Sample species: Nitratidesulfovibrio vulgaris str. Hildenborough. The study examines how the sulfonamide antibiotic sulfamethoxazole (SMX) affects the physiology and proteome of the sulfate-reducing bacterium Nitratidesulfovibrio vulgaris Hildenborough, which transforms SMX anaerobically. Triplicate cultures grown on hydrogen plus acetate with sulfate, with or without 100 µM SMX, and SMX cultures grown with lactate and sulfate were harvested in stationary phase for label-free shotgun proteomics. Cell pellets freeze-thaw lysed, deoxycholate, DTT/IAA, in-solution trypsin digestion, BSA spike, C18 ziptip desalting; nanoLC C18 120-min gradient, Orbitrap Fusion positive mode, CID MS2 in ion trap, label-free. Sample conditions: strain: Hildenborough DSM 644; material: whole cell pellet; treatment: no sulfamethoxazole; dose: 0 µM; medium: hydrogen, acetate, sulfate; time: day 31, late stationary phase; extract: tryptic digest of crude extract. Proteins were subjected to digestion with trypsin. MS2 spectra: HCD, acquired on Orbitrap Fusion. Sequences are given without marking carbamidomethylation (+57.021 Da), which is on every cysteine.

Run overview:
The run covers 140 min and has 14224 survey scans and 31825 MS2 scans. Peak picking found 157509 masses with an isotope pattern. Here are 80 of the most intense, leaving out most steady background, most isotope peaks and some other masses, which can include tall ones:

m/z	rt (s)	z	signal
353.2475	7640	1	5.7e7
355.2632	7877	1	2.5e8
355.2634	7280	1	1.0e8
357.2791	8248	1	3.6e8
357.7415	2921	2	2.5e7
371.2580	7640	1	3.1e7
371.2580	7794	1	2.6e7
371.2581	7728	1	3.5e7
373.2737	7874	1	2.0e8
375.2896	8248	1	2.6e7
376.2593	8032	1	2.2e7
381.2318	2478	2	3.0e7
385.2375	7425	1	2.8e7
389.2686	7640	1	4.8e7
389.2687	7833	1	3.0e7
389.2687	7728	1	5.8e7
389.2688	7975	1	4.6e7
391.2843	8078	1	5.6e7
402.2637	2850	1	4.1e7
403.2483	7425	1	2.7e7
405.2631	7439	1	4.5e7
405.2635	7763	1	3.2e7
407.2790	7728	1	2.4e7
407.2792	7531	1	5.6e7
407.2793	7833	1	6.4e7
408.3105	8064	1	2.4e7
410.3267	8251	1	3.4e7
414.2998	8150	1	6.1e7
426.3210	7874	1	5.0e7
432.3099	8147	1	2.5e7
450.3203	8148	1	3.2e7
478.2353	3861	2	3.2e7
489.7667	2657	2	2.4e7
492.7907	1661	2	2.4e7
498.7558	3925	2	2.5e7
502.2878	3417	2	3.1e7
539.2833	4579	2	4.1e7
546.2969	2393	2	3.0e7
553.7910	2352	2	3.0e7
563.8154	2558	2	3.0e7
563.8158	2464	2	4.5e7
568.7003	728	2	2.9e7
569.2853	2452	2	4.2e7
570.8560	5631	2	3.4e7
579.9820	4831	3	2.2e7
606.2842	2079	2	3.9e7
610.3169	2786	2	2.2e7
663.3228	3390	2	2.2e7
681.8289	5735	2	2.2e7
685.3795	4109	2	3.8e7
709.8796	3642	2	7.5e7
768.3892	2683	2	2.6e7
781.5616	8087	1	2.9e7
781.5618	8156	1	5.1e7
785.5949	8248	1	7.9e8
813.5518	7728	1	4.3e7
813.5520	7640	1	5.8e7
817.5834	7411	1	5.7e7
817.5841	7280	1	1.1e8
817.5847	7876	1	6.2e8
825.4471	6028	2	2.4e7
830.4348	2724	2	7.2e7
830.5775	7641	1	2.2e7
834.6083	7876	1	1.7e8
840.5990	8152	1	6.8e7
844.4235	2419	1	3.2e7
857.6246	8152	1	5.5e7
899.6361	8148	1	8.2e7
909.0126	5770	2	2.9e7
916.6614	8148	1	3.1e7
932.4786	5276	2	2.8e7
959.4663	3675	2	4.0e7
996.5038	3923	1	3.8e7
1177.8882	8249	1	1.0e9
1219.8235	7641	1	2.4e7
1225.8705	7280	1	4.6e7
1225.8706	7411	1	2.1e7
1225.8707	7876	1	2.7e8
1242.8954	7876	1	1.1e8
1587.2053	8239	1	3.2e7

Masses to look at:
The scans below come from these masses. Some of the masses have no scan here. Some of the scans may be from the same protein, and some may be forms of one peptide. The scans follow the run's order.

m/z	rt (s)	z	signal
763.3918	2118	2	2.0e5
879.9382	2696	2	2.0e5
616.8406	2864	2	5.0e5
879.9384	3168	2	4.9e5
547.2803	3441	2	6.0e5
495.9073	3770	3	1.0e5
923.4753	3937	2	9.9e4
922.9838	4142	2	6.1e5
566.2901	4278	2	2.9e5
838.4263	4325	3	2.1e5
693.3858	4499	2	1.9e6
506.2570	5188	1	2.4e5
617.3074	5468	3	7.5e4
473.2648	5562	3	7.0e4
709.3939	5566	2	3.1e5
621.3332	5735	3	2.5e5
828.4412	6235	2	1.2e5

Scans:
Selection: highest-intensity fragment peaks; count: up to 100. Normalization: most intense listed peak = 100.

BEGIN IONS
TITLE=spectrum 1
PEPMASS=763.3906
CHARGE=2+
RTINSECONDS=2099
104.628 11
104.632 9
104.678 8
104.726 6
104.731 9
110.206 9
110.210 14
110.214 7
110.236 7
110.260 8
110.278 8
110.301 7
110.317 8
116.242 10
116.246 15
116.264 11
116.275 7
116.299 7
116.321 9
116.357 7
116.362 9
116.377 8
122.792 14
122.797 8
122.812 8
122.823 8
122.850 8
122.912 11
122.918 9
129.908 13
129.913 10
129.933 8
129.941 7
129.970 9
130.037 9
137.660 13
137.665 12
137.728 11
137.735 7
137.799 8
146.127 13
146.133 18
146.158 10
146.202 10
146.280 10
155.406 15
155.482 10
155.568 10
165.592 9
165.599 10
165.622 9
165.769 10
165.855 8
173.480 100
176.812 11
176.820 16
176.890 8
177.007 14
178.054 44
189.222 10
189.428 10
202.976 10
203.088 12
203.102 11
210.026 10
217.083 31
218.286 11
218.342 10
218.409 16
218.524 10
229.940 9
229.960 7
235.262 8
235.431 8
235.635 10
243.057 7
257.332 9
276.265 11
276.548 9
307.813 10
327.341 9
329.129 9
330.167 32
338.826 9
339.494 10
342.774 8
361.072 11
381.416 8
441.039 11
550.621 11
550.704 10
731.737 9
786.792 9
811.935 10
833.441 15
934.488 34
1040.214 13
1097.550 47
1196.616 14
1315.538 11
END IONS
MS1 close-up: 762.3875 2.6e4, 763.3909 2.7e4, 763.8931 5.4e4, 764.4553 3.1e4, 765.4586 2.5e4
Peptide call: SEIVYTAGTSSSPVK [0.90]
Interpreted peaks: {"y11": 1097.550, "y10": 934.488, "b3": 330.167, "b2": 217.083, "y9": 833.441, "y12": 1196.616}

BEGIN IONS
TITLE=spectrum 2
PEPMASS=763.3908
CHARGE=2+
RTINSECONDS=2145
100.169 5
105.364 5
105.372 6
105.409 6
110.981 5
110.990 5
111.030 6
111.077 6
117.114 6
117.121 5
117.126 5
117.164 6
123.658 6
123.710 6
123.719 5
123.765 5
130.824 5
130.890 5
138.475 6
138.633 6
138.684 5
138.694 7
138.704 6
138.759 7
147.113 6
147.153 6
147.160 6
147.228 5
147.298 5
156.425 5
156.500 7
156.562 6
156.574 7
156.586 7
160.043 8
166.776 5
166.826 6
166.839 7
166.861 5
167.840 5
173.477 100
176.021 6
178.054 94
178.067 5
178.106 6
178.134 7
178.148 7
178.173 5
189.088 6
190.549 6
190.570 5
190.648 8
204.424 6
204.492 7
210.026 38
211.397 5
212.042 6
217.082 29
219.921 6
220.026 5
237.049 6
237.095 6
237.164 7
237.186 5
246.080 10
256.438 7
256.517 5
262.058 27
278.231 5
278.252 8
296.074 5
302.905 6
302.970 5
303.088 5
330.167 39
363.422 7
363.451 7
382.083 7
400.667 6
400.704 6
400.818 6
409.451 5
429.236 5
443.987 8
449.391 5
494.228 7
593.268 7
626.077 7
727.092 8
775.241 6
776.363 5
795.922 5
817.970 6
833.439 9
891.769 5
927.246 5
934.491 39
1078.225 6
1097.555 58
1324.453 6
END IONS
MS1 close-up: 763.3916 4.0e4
Same precursor as scan 1. Shared peaks include that scan's b2, b3, y9, y10 and y11.
Peptide call: SEIVYTAGTSSSPVK [0.90]
Interpreted peaks: {"y11": 1097.555, "y10": 934.491, "b3": 330.167, "b2": 217.082, "y9": 833.439, "y1": 147.113, "a2": 189.088, "b4": 429.236}

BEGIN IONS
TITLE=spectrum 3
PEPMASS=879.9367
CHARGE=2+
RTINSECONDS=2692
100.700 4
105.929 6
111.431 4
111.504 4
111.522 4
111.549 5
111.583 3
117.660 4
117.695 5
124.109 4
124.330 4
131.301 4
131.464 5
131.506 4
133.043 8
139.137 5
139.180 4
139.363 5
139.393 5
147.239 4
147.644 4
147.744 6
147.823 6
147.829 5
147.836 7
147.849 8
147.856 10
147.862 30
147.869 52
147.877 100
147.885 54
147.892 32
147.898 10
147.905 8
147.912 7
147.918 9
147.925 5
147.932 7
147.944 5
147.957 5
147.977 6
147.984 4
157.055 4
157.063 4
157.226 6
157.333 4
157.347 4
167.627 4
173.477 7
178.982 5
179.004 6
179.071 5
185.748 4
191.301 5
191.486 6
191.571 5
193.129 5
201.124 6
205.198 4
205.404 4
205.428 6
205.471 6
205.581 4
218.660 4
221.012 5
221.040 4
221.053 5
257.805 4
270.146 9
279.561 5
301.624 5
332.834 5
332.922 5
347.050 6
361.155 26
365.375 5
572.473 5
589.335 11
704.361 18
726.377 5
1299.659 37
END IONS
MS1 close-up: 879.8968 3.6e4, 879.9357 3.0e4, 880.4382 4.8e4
Peptide call: TVCVPANEIADGIGNTK [0.90]
Interpreted peaks: {"y13": 1299.659, "b3": 361.155, "y7": 704.361, "y6": 589.335, "C(cam) immonium": 133.043, "b2": 201.124}

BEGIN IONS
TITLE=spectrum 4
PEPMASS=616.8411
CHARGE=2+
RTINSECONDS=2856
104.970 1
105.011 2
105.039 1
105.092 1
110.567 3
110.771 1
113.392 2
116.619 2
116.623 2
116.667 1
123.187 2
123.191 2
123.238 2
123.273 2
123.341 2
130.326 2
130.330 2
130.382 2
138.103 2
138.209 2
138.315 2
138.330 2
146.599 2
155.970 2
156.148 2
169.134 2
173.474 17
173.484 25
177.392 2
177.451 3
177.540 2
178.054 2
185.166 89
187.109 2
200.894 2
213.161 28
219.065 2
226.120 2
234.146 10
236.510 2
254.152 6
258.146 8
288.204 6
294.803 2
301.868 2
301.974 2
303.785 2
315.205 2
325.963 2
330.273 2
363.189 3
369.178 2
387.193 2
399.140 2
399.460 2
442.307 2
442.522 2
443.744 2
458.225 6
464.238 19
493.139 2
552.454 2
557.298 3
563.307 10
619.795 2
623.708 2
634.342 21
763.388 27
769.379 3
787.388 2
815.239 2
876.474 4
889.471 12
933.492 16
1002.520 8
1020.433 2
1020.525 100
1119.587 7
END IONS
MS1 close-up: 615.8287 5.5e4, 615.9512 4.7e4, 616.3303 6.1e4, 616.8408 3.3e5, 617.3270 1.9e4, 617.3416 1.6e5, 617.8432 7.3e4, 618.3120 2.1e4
Peptide call: LVSGLEAVTESK [0.99]
Interpreted peaks: {"y10": 1020.525, "a2": 185.166, "b2": 213.161, "y7": 763.388, "y6": 634.342, "y4": 464.238, "y9": 933.492, "y2": 234.146, "y5": 563.307, "int(SGL)": 258.146, "y10-H2O": 1002.520, "y11": 1119.587, "y8": 876.474, "y3": 363.189, "int(VS)": 187.109}

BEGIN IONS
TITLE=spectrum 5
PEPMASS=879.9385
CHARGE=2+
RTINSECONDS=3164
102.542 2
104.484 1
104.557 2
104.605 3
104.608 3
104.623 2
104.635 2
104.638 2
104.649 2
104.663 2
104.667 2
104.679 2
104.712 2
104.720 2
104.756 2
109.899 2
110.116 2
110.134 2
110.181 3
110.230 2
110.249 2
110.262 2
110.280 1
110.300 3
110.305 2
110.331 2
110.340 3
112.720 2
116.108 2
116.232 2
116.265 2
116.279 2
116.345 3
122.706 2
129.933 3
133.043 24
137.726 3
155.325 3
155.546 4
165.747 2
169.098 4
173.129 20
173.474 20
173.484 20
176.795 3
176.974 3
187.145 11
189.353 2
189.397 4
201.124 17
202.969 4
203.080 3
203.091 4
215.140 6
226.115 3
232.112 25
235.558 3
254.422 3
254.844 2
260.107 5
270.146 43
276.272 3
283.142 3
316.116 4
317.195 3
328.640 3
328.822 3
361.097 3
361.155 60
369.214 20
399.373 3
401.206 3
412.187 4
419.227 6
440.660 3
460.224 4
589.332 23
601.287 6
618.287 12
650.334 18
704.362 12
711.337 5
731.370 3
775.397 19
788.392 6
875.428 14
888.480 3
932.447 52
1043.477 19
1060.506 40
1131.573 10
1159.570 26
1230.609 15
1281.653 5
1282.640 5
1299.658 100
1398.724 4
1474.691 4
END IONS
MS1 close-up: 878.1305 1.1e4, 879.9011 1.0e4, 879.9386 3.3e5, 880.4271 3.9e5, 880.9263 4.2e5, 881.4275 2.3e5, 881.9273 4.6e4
The same precursor as scan 3, but 8 min later. Recurring here: that scan's b2, b3, y6, y7 and y13.
Peptide call: TVCVPANEIADGIGNTK [0.99]
Interpreted peaks: {"y13": 1299.658, "b3": 361.155, "C(cam) immonium": 133.043, "y6": 589.332, "a2": 173.129, "y8": 775.397, "y13++": 650.334, "b2": 201.124, "y7": 704.362, "y11": 1131.573, "y4": 419.227, "y13-NH3": 1282.640, "y13-H2O": 1281.653, "int(PANE)": 412.187, "b4": 460.224, "y14": 1398.724, "int(PAN)": 283.142, "y9": 888.480}

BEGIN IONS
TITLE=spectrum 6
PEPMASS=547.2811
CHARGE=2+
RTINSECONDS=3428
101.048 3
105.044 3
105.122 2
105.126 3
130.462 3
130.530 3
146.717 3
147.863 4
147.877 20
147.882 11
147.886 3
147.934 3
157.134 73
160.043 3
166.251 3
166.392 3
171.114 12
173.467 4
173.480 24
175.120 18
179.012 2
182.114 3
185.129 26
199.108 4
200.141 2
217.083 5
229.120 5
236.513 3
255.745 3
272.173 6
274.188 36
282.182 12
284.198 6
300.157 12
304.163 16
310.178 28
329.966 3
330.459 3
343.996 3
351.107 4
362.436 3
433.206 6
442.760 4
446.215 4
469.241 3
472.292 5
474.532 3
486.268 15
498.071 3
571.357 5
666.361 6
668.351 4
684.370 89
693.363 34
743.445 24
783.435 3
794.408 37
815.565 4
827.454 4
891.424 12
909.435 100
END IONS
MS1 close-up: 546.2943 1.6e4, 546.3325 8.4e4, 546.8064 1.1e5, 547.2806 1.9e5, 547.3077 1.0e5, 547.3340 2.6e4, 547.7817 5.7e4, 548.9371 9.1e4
Peptide call: ALDTFLEER [0.99]
Interpreted peaks: {"y7": 909.435, "a2": 157.134, "y6": 794.408, "y5": 693.363, "b2": 185.129, "y1": 175.120, "y2": 304.163, "b3": 300.157, "y7-H2O": 891.424, "y3": 433.206, "int(DT)": 217.083, "int(LD)": 229.120, "y7-H2O++": 446.215}

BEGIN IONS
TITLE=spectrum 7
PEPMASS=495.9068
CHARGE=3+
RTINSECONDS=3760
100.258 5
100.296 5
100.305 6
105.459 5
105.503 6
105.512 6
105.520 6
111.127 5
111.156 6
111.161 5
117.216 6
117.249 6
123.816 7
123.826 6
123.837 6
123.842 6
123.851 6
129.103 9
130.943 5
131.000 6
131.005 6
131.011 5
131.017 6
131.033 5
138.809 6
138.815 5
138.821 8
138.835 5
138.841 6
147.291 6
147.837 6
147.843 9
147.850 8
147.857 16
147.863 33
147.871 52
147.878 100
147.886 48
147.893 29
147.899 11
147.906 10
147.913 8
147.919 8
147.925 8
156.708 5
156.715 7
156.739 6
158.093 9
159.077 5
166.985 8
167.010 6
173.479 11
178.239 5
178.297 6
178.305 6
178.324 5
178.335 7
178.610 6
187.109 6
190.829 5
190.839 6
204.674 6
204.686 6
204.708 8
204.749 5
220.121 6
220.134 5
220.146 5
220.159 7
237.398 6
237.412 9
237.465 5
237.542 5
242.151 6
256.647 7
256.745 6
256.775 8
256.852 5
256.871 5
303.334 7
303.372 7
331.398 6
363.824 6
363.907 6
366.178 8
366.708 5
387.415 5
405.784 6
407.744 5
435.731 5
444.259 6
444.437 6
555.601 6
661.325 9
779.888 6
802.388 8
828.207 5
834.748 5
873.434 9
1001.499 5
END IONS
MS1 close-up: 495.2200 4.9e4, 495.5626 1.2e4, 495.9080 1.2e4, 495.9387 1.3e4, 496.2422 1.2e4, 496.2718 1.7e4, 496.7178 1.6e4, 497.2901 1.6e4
Peptide call: NADALQAGFDHAAKG [0.45]
Interpreted peaks: {"a2": 158.093, "y9": 873.434, "y8": 802.388, "y2-NH3": 187.109, "y10": 1001.499}

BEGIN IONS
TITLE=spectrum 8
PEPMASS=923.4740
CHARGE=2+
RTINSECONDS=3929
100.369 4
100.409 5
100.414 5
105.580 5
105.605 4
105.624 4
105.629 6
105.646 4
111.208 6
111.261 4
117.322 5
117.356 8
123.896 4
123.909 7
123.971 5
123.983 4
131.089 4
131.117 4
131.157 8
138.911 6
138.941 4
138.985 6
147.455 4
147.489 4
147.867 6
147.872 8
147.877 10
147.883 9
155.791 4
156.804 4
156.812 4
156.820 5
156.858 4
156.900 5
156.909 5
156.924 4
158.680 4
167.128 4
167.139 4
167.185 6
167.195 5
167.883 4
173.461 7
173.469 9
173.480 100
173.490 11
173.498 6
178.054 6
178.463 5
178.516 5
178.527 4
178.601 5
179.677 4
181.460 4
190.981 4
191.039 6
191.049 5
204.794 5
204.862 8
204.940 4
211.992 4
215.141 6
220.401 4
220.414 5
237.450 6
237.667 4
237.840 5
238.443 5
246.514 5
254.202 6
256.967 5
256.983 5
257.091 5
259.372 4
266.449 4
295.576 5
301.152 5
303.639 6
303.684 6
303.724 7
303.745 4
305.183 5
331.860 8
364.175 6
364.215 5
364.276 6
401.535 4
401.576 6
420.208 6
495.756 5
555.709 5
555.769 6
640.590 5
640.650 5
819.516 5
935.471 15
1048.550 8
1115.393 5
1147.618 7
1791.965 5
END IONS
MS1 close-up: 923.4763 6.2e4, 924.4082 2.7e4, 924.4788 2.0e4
Peptide call: LEDGGVQVLN[+0.9840]TSLVDASK [0.50]
Interpreted peaks: {"y9": 935.471, "y10": 1048.550, "y11": 1147.618, "y4": 420.208, "a2": 215.141, "y3": 305.183}

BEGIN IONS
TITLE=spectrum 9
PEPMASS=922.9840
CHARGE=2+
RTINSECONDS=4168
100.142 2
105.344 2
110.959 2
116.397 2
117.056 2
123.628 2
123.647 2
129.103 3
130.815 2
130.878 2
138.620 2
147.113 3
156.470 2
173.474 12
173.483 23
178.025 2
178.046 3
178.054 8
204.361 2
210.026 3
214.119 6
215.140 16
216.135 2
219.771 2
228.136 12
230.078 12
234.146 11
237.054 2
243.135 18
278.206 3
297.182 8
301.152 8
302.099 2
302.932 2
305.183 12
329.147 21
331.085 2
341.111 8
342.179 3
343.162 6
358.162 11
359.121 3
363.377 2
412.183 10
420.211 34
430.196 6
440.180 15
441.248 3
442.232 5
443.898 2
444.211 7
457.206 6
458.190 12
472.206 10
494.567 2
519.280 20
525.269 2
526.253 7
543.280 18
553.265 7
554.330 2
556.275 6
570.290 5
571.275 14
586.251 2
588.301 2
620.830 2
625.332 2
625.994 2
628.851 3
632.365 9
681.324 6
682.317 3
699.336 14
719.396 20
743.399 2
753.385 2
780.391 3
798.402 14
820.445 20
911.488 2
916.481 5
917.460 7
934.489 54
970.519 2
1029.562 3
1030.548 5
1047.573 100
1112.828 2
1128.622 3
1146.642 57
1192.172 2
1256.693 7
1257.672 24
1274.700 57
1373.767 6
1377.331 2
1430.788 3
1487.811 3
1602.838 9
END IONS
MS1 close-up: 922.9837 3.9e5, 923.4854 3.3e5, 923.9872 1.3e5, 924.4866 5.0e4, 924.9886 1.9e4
Peptide call: LEDGGVQVLNTSLVDASK [0.99]
Interpreted peaks: {"y10": 1047.573, "y11": 1146.642, "y12": 1274.700, "y9": 934.489, "y4": 420.211, "y12-NH3": 1257.672, "int(DGGV)": 329.147, "y7": 719.396, "y8": 820.445, "y5": 519.280, "b2": 243.135, "a6": 543.280, "a2": 215.140, "b6": 571.275, "b8": 798.402, "b7": 699.336, "int(DGG)": 230.078, "y3": 305.183, "int(VQ)": 228.136, "y2": 234.146, "b3": 358.162, "b5": 472.206, "y6": 632.365, "y16": 1602.838, "y12-H2O": 1256.693, "b6-H2O": 553.265, "y9-NH3": 917.460, "a5": 444.211, "b7-H2O": 681.324, "int(GGV)": 214.119, "y13": 1373.767, "y9-H2O": 916.481, "y10-NH3": 1030.548, "y15": 1487.811, "y12-H2O++": 628.851, "y1": 147.113, "y11-H2O": 1128.622, "int(GGVQ)": 342.179, "y14": 1430.788, "int(EDGG)": 359.121, "b8-H2O": 780.391, "y10-H2O": 1029.562, "y1-H2O": 129.103, "y2-H2O": 216.135, "b9": 911.488, "int(EDG)": 302.099}

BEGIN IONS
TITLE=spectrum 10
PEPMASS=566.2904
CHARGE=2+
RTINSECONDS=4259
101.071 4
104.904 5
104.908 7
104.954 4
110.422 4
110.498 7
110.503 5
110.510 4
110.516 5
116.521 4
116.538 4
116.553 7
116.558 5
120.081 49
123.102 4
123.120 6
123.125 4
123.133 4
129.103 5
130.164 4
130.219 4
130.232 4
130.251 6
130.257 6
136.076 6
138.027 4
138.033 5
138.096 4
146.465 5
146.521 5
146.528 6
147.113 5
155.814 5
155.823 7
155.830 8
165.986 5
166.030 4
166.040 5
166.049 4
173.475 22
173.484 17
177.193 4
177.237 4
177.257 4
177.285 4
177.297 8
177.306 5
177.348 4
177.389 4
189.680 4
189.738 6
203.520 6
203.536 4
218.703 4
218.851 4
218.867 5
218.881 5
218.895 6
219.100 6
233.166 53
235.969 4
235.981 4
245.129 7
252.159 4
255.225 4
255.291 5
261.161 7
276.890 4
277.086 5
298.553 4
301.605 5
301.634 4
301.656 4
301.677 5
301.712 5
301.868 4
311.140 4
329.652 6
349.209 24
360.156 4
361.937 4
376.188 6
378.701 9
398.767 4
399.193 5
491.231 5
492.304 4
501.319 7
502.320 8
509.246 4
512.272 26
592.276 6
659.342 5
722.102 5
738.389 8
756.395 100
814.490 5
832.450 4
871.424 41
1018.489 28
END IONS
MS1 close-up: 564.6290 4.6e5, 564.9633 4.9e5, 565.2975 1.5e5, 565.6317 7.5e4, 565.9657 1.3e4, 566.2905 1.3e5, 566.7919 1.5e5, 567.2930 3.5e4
Peptide call: IFDPFYTTK [0.99]
Interpreted peaks: {"y6": 756.395, "a2": 233.166, "F immonium": 120.081, "y7": 871.424, "y8": 1018.489, "y4": 512.272, "y3": 349.209, "y6++": 378.701, "y6-H2O": 738.389, "b2": 261.161, "int(PF)": 245.129, "Y immonium": 136.076, "b3": 376.188, "y5": 659.342, "y1": 147.113, "y1-H2O": 129.103, "int(FDP)": 360.156, "int(FY)": 311.140}

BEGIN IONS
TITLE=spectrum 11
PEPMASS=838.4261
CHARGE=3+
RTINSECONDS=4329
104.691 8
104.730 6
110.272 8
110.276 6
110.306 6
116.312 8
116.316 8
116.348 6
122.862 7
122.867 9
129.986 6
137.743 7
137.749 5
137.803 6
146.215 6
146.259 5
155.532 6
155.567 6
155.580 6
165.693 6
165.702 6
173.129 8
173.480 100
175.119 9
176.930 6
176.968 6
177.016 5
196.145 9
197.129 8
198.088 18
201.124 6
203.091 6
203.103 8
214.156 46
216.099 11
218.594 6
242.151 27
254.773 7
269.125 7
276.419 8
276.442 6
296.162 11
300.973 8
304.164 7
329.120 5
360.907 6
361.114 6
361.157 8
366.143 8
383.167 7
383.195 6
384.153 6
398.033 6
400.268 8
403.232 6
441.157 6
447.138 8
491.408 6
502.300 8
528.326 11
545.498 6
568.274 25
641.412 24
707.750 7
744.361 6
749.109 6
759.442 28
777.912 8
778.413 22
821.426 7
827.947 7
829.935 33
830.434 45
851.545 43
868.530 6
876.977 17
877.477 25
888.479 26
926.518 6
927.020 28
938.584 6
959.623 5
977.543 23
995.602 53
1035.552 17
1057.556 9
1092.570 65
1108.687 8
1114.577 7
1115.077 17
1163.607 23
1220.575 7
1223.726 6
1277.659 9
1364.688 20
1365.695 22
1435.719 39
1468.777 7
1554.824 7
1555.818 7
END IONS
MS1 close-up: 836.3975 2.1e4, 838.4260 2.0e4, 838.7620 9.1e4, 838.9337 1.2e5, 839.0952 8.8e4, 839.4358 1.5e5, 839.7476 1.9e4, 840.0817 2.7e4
Peptide call: GGTANCTVVVSDEDIGSPIIQRPK [0.99]
Interpreted peaks: {"y9": 995.602, "y7": 851.545, "y16++ 13C": 877.477, "y5": 641.412, "b3-H2O": 198.088, "y16++": 876.977, "b3": 216.099, "y4": 528.326, "y14++": 777.912, "y10": 1108.687, "y3": 400.268, "y14 13C": 1555.818, "y14": 1554.824, "b5-H2O": 383.167, "b4-H2O": 269.125, "b5-NH3": 384.153, "y8": 938.584, "y17++": 926.518, "y11": 1223.726}

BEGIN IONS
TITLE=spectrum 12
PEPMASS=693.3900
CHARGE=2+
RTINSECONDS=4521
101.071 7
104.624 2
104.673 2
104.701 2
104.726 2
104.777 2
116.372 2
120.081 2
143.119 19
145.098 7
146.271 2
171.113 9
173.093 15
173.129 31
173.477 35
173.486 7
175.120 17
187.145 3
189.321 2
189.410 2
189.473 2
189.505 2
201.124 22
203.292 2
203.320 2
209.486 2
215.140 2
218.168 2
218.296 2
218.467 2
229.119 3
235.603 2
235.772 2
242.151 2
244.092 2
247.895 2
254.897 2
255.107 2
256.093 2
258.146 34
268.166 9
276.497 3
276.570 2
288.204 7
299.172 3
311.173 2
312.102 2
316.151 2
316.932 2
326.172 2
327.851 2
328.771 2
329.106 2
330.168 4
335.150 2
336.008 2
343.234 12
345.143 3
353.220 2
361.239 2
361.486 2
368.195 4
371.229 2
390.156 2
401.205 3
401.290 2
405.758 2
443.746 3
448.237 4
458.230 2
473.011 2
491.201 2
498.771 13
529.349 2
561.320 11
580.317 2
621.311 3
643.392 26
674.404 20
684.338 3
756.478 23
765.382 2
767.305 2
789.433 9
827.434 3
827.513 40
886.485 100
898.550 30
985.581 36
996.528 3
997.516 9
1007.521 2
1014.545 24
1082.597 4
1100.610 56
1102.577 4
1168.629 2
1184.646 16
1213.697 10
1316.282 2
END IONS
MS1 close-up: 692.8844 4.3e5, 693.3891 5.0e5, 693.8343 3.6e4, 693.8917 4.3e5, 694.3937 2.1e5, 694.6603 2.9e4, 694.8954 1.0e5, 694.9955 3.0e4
Peptide call: ATIDSAAINQLLR [0.99]
Interpreted peaks: {"y10": 1100.610, "y7": 827.513, "y9": 985.581, "y8": 898.550, "y5": 643.392, "y6": 756.478, "y1": 175.120, "b2": 173.093, "y11": 1213.697, "b3-H2O": 268.166, "y2": 288.204, "a2": 145.098, "Q immonium": 101.071, "y10-H2O": 1082.597, "int(TID)": 330.168, "int(AIN)": 299.172, "b4": 401.205, "int(DSAA)": 345.143, "y3": 401.290, "y4": 529.349, "int(IDS)": 316.151}
Further peaks fit a co-eluting peptide: SIGIQPDIILCR, 2+, precursor 692.88. Ions: b2 201.124, b3 258.146, y2 335.150, b4 371.229, y3 448.237, y4 561.320, y5 674.404, y6 789.433, y7 886.485, y8 1014.545, y10 1184.646

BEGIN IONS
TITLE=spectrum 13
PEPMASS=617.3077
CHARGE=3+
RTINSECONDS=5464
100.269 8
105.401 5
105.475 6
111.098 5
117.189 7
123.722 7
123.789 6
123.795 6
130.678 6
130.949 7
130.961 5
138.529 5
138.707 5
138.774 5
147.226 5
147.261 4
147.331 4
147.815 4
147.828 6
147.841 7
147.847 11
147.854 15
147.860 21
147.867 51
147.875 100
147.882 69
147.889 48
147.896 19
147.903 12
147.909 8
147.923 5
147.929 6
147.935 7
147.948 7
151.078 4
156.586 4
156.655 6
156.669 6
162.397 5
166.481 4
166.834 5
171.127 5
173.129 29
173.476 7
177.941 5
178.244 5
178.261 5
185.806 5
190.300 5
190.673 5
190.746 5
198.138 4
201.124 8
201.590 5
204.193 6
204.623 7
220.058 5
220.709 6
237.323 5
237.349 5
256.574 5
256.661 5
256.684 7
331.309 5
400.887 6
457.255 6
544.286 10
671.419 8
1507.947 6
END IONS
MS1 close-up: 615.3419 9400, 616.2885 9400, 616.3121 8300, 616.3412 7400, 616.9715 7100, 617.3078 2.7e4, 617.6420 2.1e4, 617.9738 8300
Peptide call: SLVYTHSFEELSNPAR [0.50]
Interpreted peaks: {"a2": 173.129, "y5": 544.286, "b2": 201.124, "y4": 457.255}

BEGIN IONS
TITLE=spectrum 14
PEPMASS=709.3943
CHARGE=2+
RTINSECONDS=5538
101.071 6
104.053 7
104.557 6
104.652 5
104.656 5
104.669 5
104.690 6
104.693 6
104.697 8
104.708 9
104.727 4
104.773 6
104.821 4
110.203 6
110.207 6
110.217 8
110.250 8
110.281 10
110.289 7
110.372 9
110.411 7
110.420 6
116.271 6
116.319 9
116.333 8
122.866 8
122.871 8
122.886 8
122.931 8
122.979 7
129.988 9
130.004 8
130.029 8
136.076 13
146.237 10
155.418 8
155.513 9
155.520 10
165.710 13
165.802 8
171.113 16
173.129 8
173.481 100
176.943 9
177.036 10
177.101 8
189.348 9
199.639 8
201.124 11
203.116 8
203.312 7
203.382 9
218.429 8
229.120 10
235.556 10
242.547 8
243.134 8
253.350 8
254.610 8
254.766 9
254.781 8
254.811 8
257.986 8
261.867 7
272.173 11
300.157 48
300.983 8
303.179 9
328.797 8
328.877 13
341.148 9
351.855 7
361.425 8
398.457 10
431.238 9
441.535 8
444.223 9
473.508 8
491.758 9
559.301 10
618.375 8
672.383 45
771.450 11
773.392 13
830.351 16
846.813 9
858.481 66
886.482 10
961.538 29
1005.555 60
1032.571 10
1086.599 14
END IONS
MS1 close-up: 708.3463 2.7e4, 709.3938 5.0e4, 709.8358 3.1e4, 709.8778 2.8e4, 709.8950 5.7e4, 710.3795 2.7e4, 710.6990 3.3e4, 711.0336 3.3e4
Peptide call: LGEIFSVIQANAR [0.99]
Interpreted peaks: {"y8": 858.481, "y9": 1005.555, "b3": 300.157, "y6": 672.383, "b2": 171.113, "y7": 771.450, "y5": 559.301, "y4": 431.238, "Q immonium": 101.071}

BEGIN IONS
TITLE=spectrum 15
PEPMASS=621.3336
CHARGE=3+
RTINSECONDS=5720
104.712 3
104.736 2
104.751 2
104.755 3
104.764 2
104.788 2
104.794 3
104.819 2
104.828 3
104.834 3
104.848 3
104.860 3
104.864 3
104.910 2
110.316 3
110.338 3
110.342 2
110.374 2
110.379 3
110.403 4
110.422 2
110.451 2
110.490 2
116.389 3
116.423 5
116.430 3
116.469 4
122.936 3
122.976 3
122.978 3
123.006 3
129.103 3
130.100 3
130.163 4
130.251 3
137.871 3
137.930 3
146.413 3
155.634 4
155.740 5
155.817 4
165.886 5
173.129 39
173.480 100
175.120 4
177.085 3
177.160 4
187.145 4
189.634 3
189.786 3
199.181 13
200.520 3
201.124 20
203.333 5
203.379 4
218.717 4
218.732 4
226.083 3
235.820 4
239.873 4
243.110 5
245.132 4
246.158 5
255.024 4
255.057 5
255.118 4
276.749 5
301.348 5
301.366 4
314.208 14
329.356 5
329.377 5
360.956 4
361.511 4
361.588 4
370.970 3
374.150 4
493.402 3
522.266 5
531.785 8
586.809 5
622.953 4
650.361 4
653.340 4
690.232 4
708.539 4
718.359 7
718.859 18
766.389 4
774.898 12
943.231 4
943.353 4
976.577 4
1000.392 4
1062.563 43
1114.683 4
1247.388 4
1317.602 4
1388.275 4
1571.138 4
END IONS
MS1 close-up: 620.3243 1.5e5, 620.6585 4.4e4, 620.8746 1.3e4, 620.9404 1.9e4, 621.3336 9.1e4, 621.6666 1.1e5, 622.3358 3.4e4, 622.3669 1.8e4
Peptide call: SLIIMNQPSLDKFEAR [0.99]
Interpreted peaks: {"y9": 1062.563, "a2": 173.129, "b2": 201.124, "b3": 314.208, "y13++": 774.898, "y9++": 531.785, "y12++": 718.359, "y4": 522.266, "y10-H2O++": 586.809, "y2": 246.158, "y13-NH3++": 766.389, "y1": 175.120, "int(MNQ)": 374.150, "y5": 650.361}

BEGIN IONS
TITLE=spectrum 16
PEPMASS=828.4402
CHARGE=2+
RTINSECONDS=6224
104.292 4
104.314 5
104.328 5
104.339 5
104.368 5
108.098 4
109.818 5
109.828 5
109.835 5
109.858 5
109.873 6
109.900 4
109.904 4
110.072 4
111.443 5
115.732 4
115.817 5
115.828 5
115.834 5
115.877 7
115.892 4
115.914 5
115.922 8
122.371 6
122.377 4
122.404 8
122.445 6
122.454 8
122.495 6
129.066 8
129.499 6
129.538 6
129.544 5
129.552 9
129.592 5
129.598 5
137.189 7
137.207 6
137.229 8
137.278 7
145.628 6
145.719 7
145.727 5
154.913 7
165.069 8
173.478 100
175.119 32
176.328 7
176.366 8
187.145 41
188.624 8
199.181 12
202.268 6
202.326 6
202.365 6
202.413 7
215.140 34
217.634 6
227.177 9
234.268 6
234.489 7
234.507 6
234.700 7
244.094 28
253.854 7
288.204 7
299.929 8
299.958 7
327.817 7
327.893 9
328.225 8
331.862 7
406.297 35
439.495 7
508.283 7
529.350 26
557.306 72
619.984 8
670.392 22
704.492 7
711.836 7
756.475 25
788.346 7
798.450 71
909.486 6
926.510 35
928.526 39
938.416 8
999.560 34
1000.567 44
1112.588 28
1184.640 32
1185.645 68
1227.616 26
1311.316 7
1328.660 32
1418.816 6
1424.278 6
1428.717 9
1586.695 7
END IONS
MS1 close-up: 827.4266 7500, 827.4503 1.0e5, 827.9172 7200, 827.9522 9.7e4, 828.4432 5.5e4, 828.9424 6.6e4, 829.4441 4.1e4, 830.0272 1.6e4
Peptide call: TLLTDWQGALPGLDR [0.99]
Interpreted peaks: {"y5": 557.306, "y8": 798.450, "a2": 187.145, "y9": 926.510, "b2": 215.140, "y12": 1328.660, "y1": 175.119, "y10": 1112.588, "y11": 1227.616, "y6": 670.392, "b3": 328.225, "y9-NH3": 909.486}
Further peaks fit a co-eluting peptide: LLDQGQAGDNIGALLR, 2+, precursor 827.45. Ions: b2 227.177, y2 288.204, y5 529.350, y7 756.475, y9 928.526, y10 999.560, y12 1184.640

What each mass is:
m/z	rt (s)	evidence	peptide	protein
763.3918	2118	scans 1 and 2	SEIVYTAGTSSSPVK	TPR domain protein (Q729Y7)
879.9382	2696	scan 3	TVCVPANEIADGIGNTK	Pyruvate ferredoxin/flavodoxin oxidoreductase family protein (Q725S7)
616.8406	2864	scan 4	LVSGLEAVTESK	histidine kinase (Q726D7)
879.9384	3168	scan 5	TVCVPANEIADGIGNTK	Pyruvate ferredoxin/flavodoxin oxidoreductase family protein (Q725S7)
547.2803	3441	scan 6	ALDTFLEER	histidine kinase (Q726D7)
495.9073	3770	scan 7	NADALQAGFDHAAKG (only a guess)	Pyruvate ferredoxin/flavodoxin oxidoreductase family protein (Q725S7), if the peptide is right
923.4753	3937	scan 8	LEDGGVQVLN[+0.9840]TSLVDASK (uncertain)	Pyruvate ferredoxin/flavodoxin oxidoreductase family protein (Q725S7), if the peptide is right
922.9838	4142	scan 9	LEDGGVQVLNTSLVDASK	Pyruvate ferredoxin/flavodoxin oxidoreductase family protein (Q725S7)
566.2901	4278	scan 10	IFDPFYTTK	histidine kinase (Q726D7)
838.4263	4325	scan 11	GGTANCTVVVSDEDIGSPIIQRPK	Pyruvate ferredoxin/flavodoxin oxidoreductase family protein (Q725S7)
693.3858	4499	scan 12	ATIDSAAINQLLR	histidine kinase (Q726D7)
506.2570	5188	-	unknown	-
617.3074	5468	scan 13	SLVYTHSFEELSNPAR (uncertain)	histidine kinase (Q726D7), if the peptide is right
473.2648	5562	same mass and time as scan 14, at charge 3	LGEIFSVIQANAR	histidine kinase (Q726D7)
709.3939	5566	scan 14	LGEIFSVIQANAR	histidine kinase (Q726D7)
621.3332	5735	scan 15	SLIIMNQPSLDKFEAR	Pyruvate ferredoxin/flavodoxin oxidoreductase family protein (Q725S7)
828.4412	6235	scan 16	TLLTDWQGALPGLDR	TPR domain protein (Q729Y7)

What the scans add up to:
- Scans 1, 2 and 16: 2 peptides of TPR domain protein (DVU_2210, Q729Y7). These scans cover residues 269-283 and 472-486 of its 575 residues.
- Scans 3, 5, 9, 11 and 15: 4 peptides of Pyruvate ferredoxin/flavodoxin oxidoreductase family protein (DVU_3347, Q725S7). These scans cover residues 47-104 and 111-127 of its 182 residues. Scans 7 and 8 may belong here too.
- Scans 4, 6, 10, 12 and 14: 5 peptides of histidine kinase (DVU_3216, Q726D7). These scans cover residues 44-55, 58-66, 88-100, 174-186 and 500-508 of its 565 residues. Scan 13 may belong here too.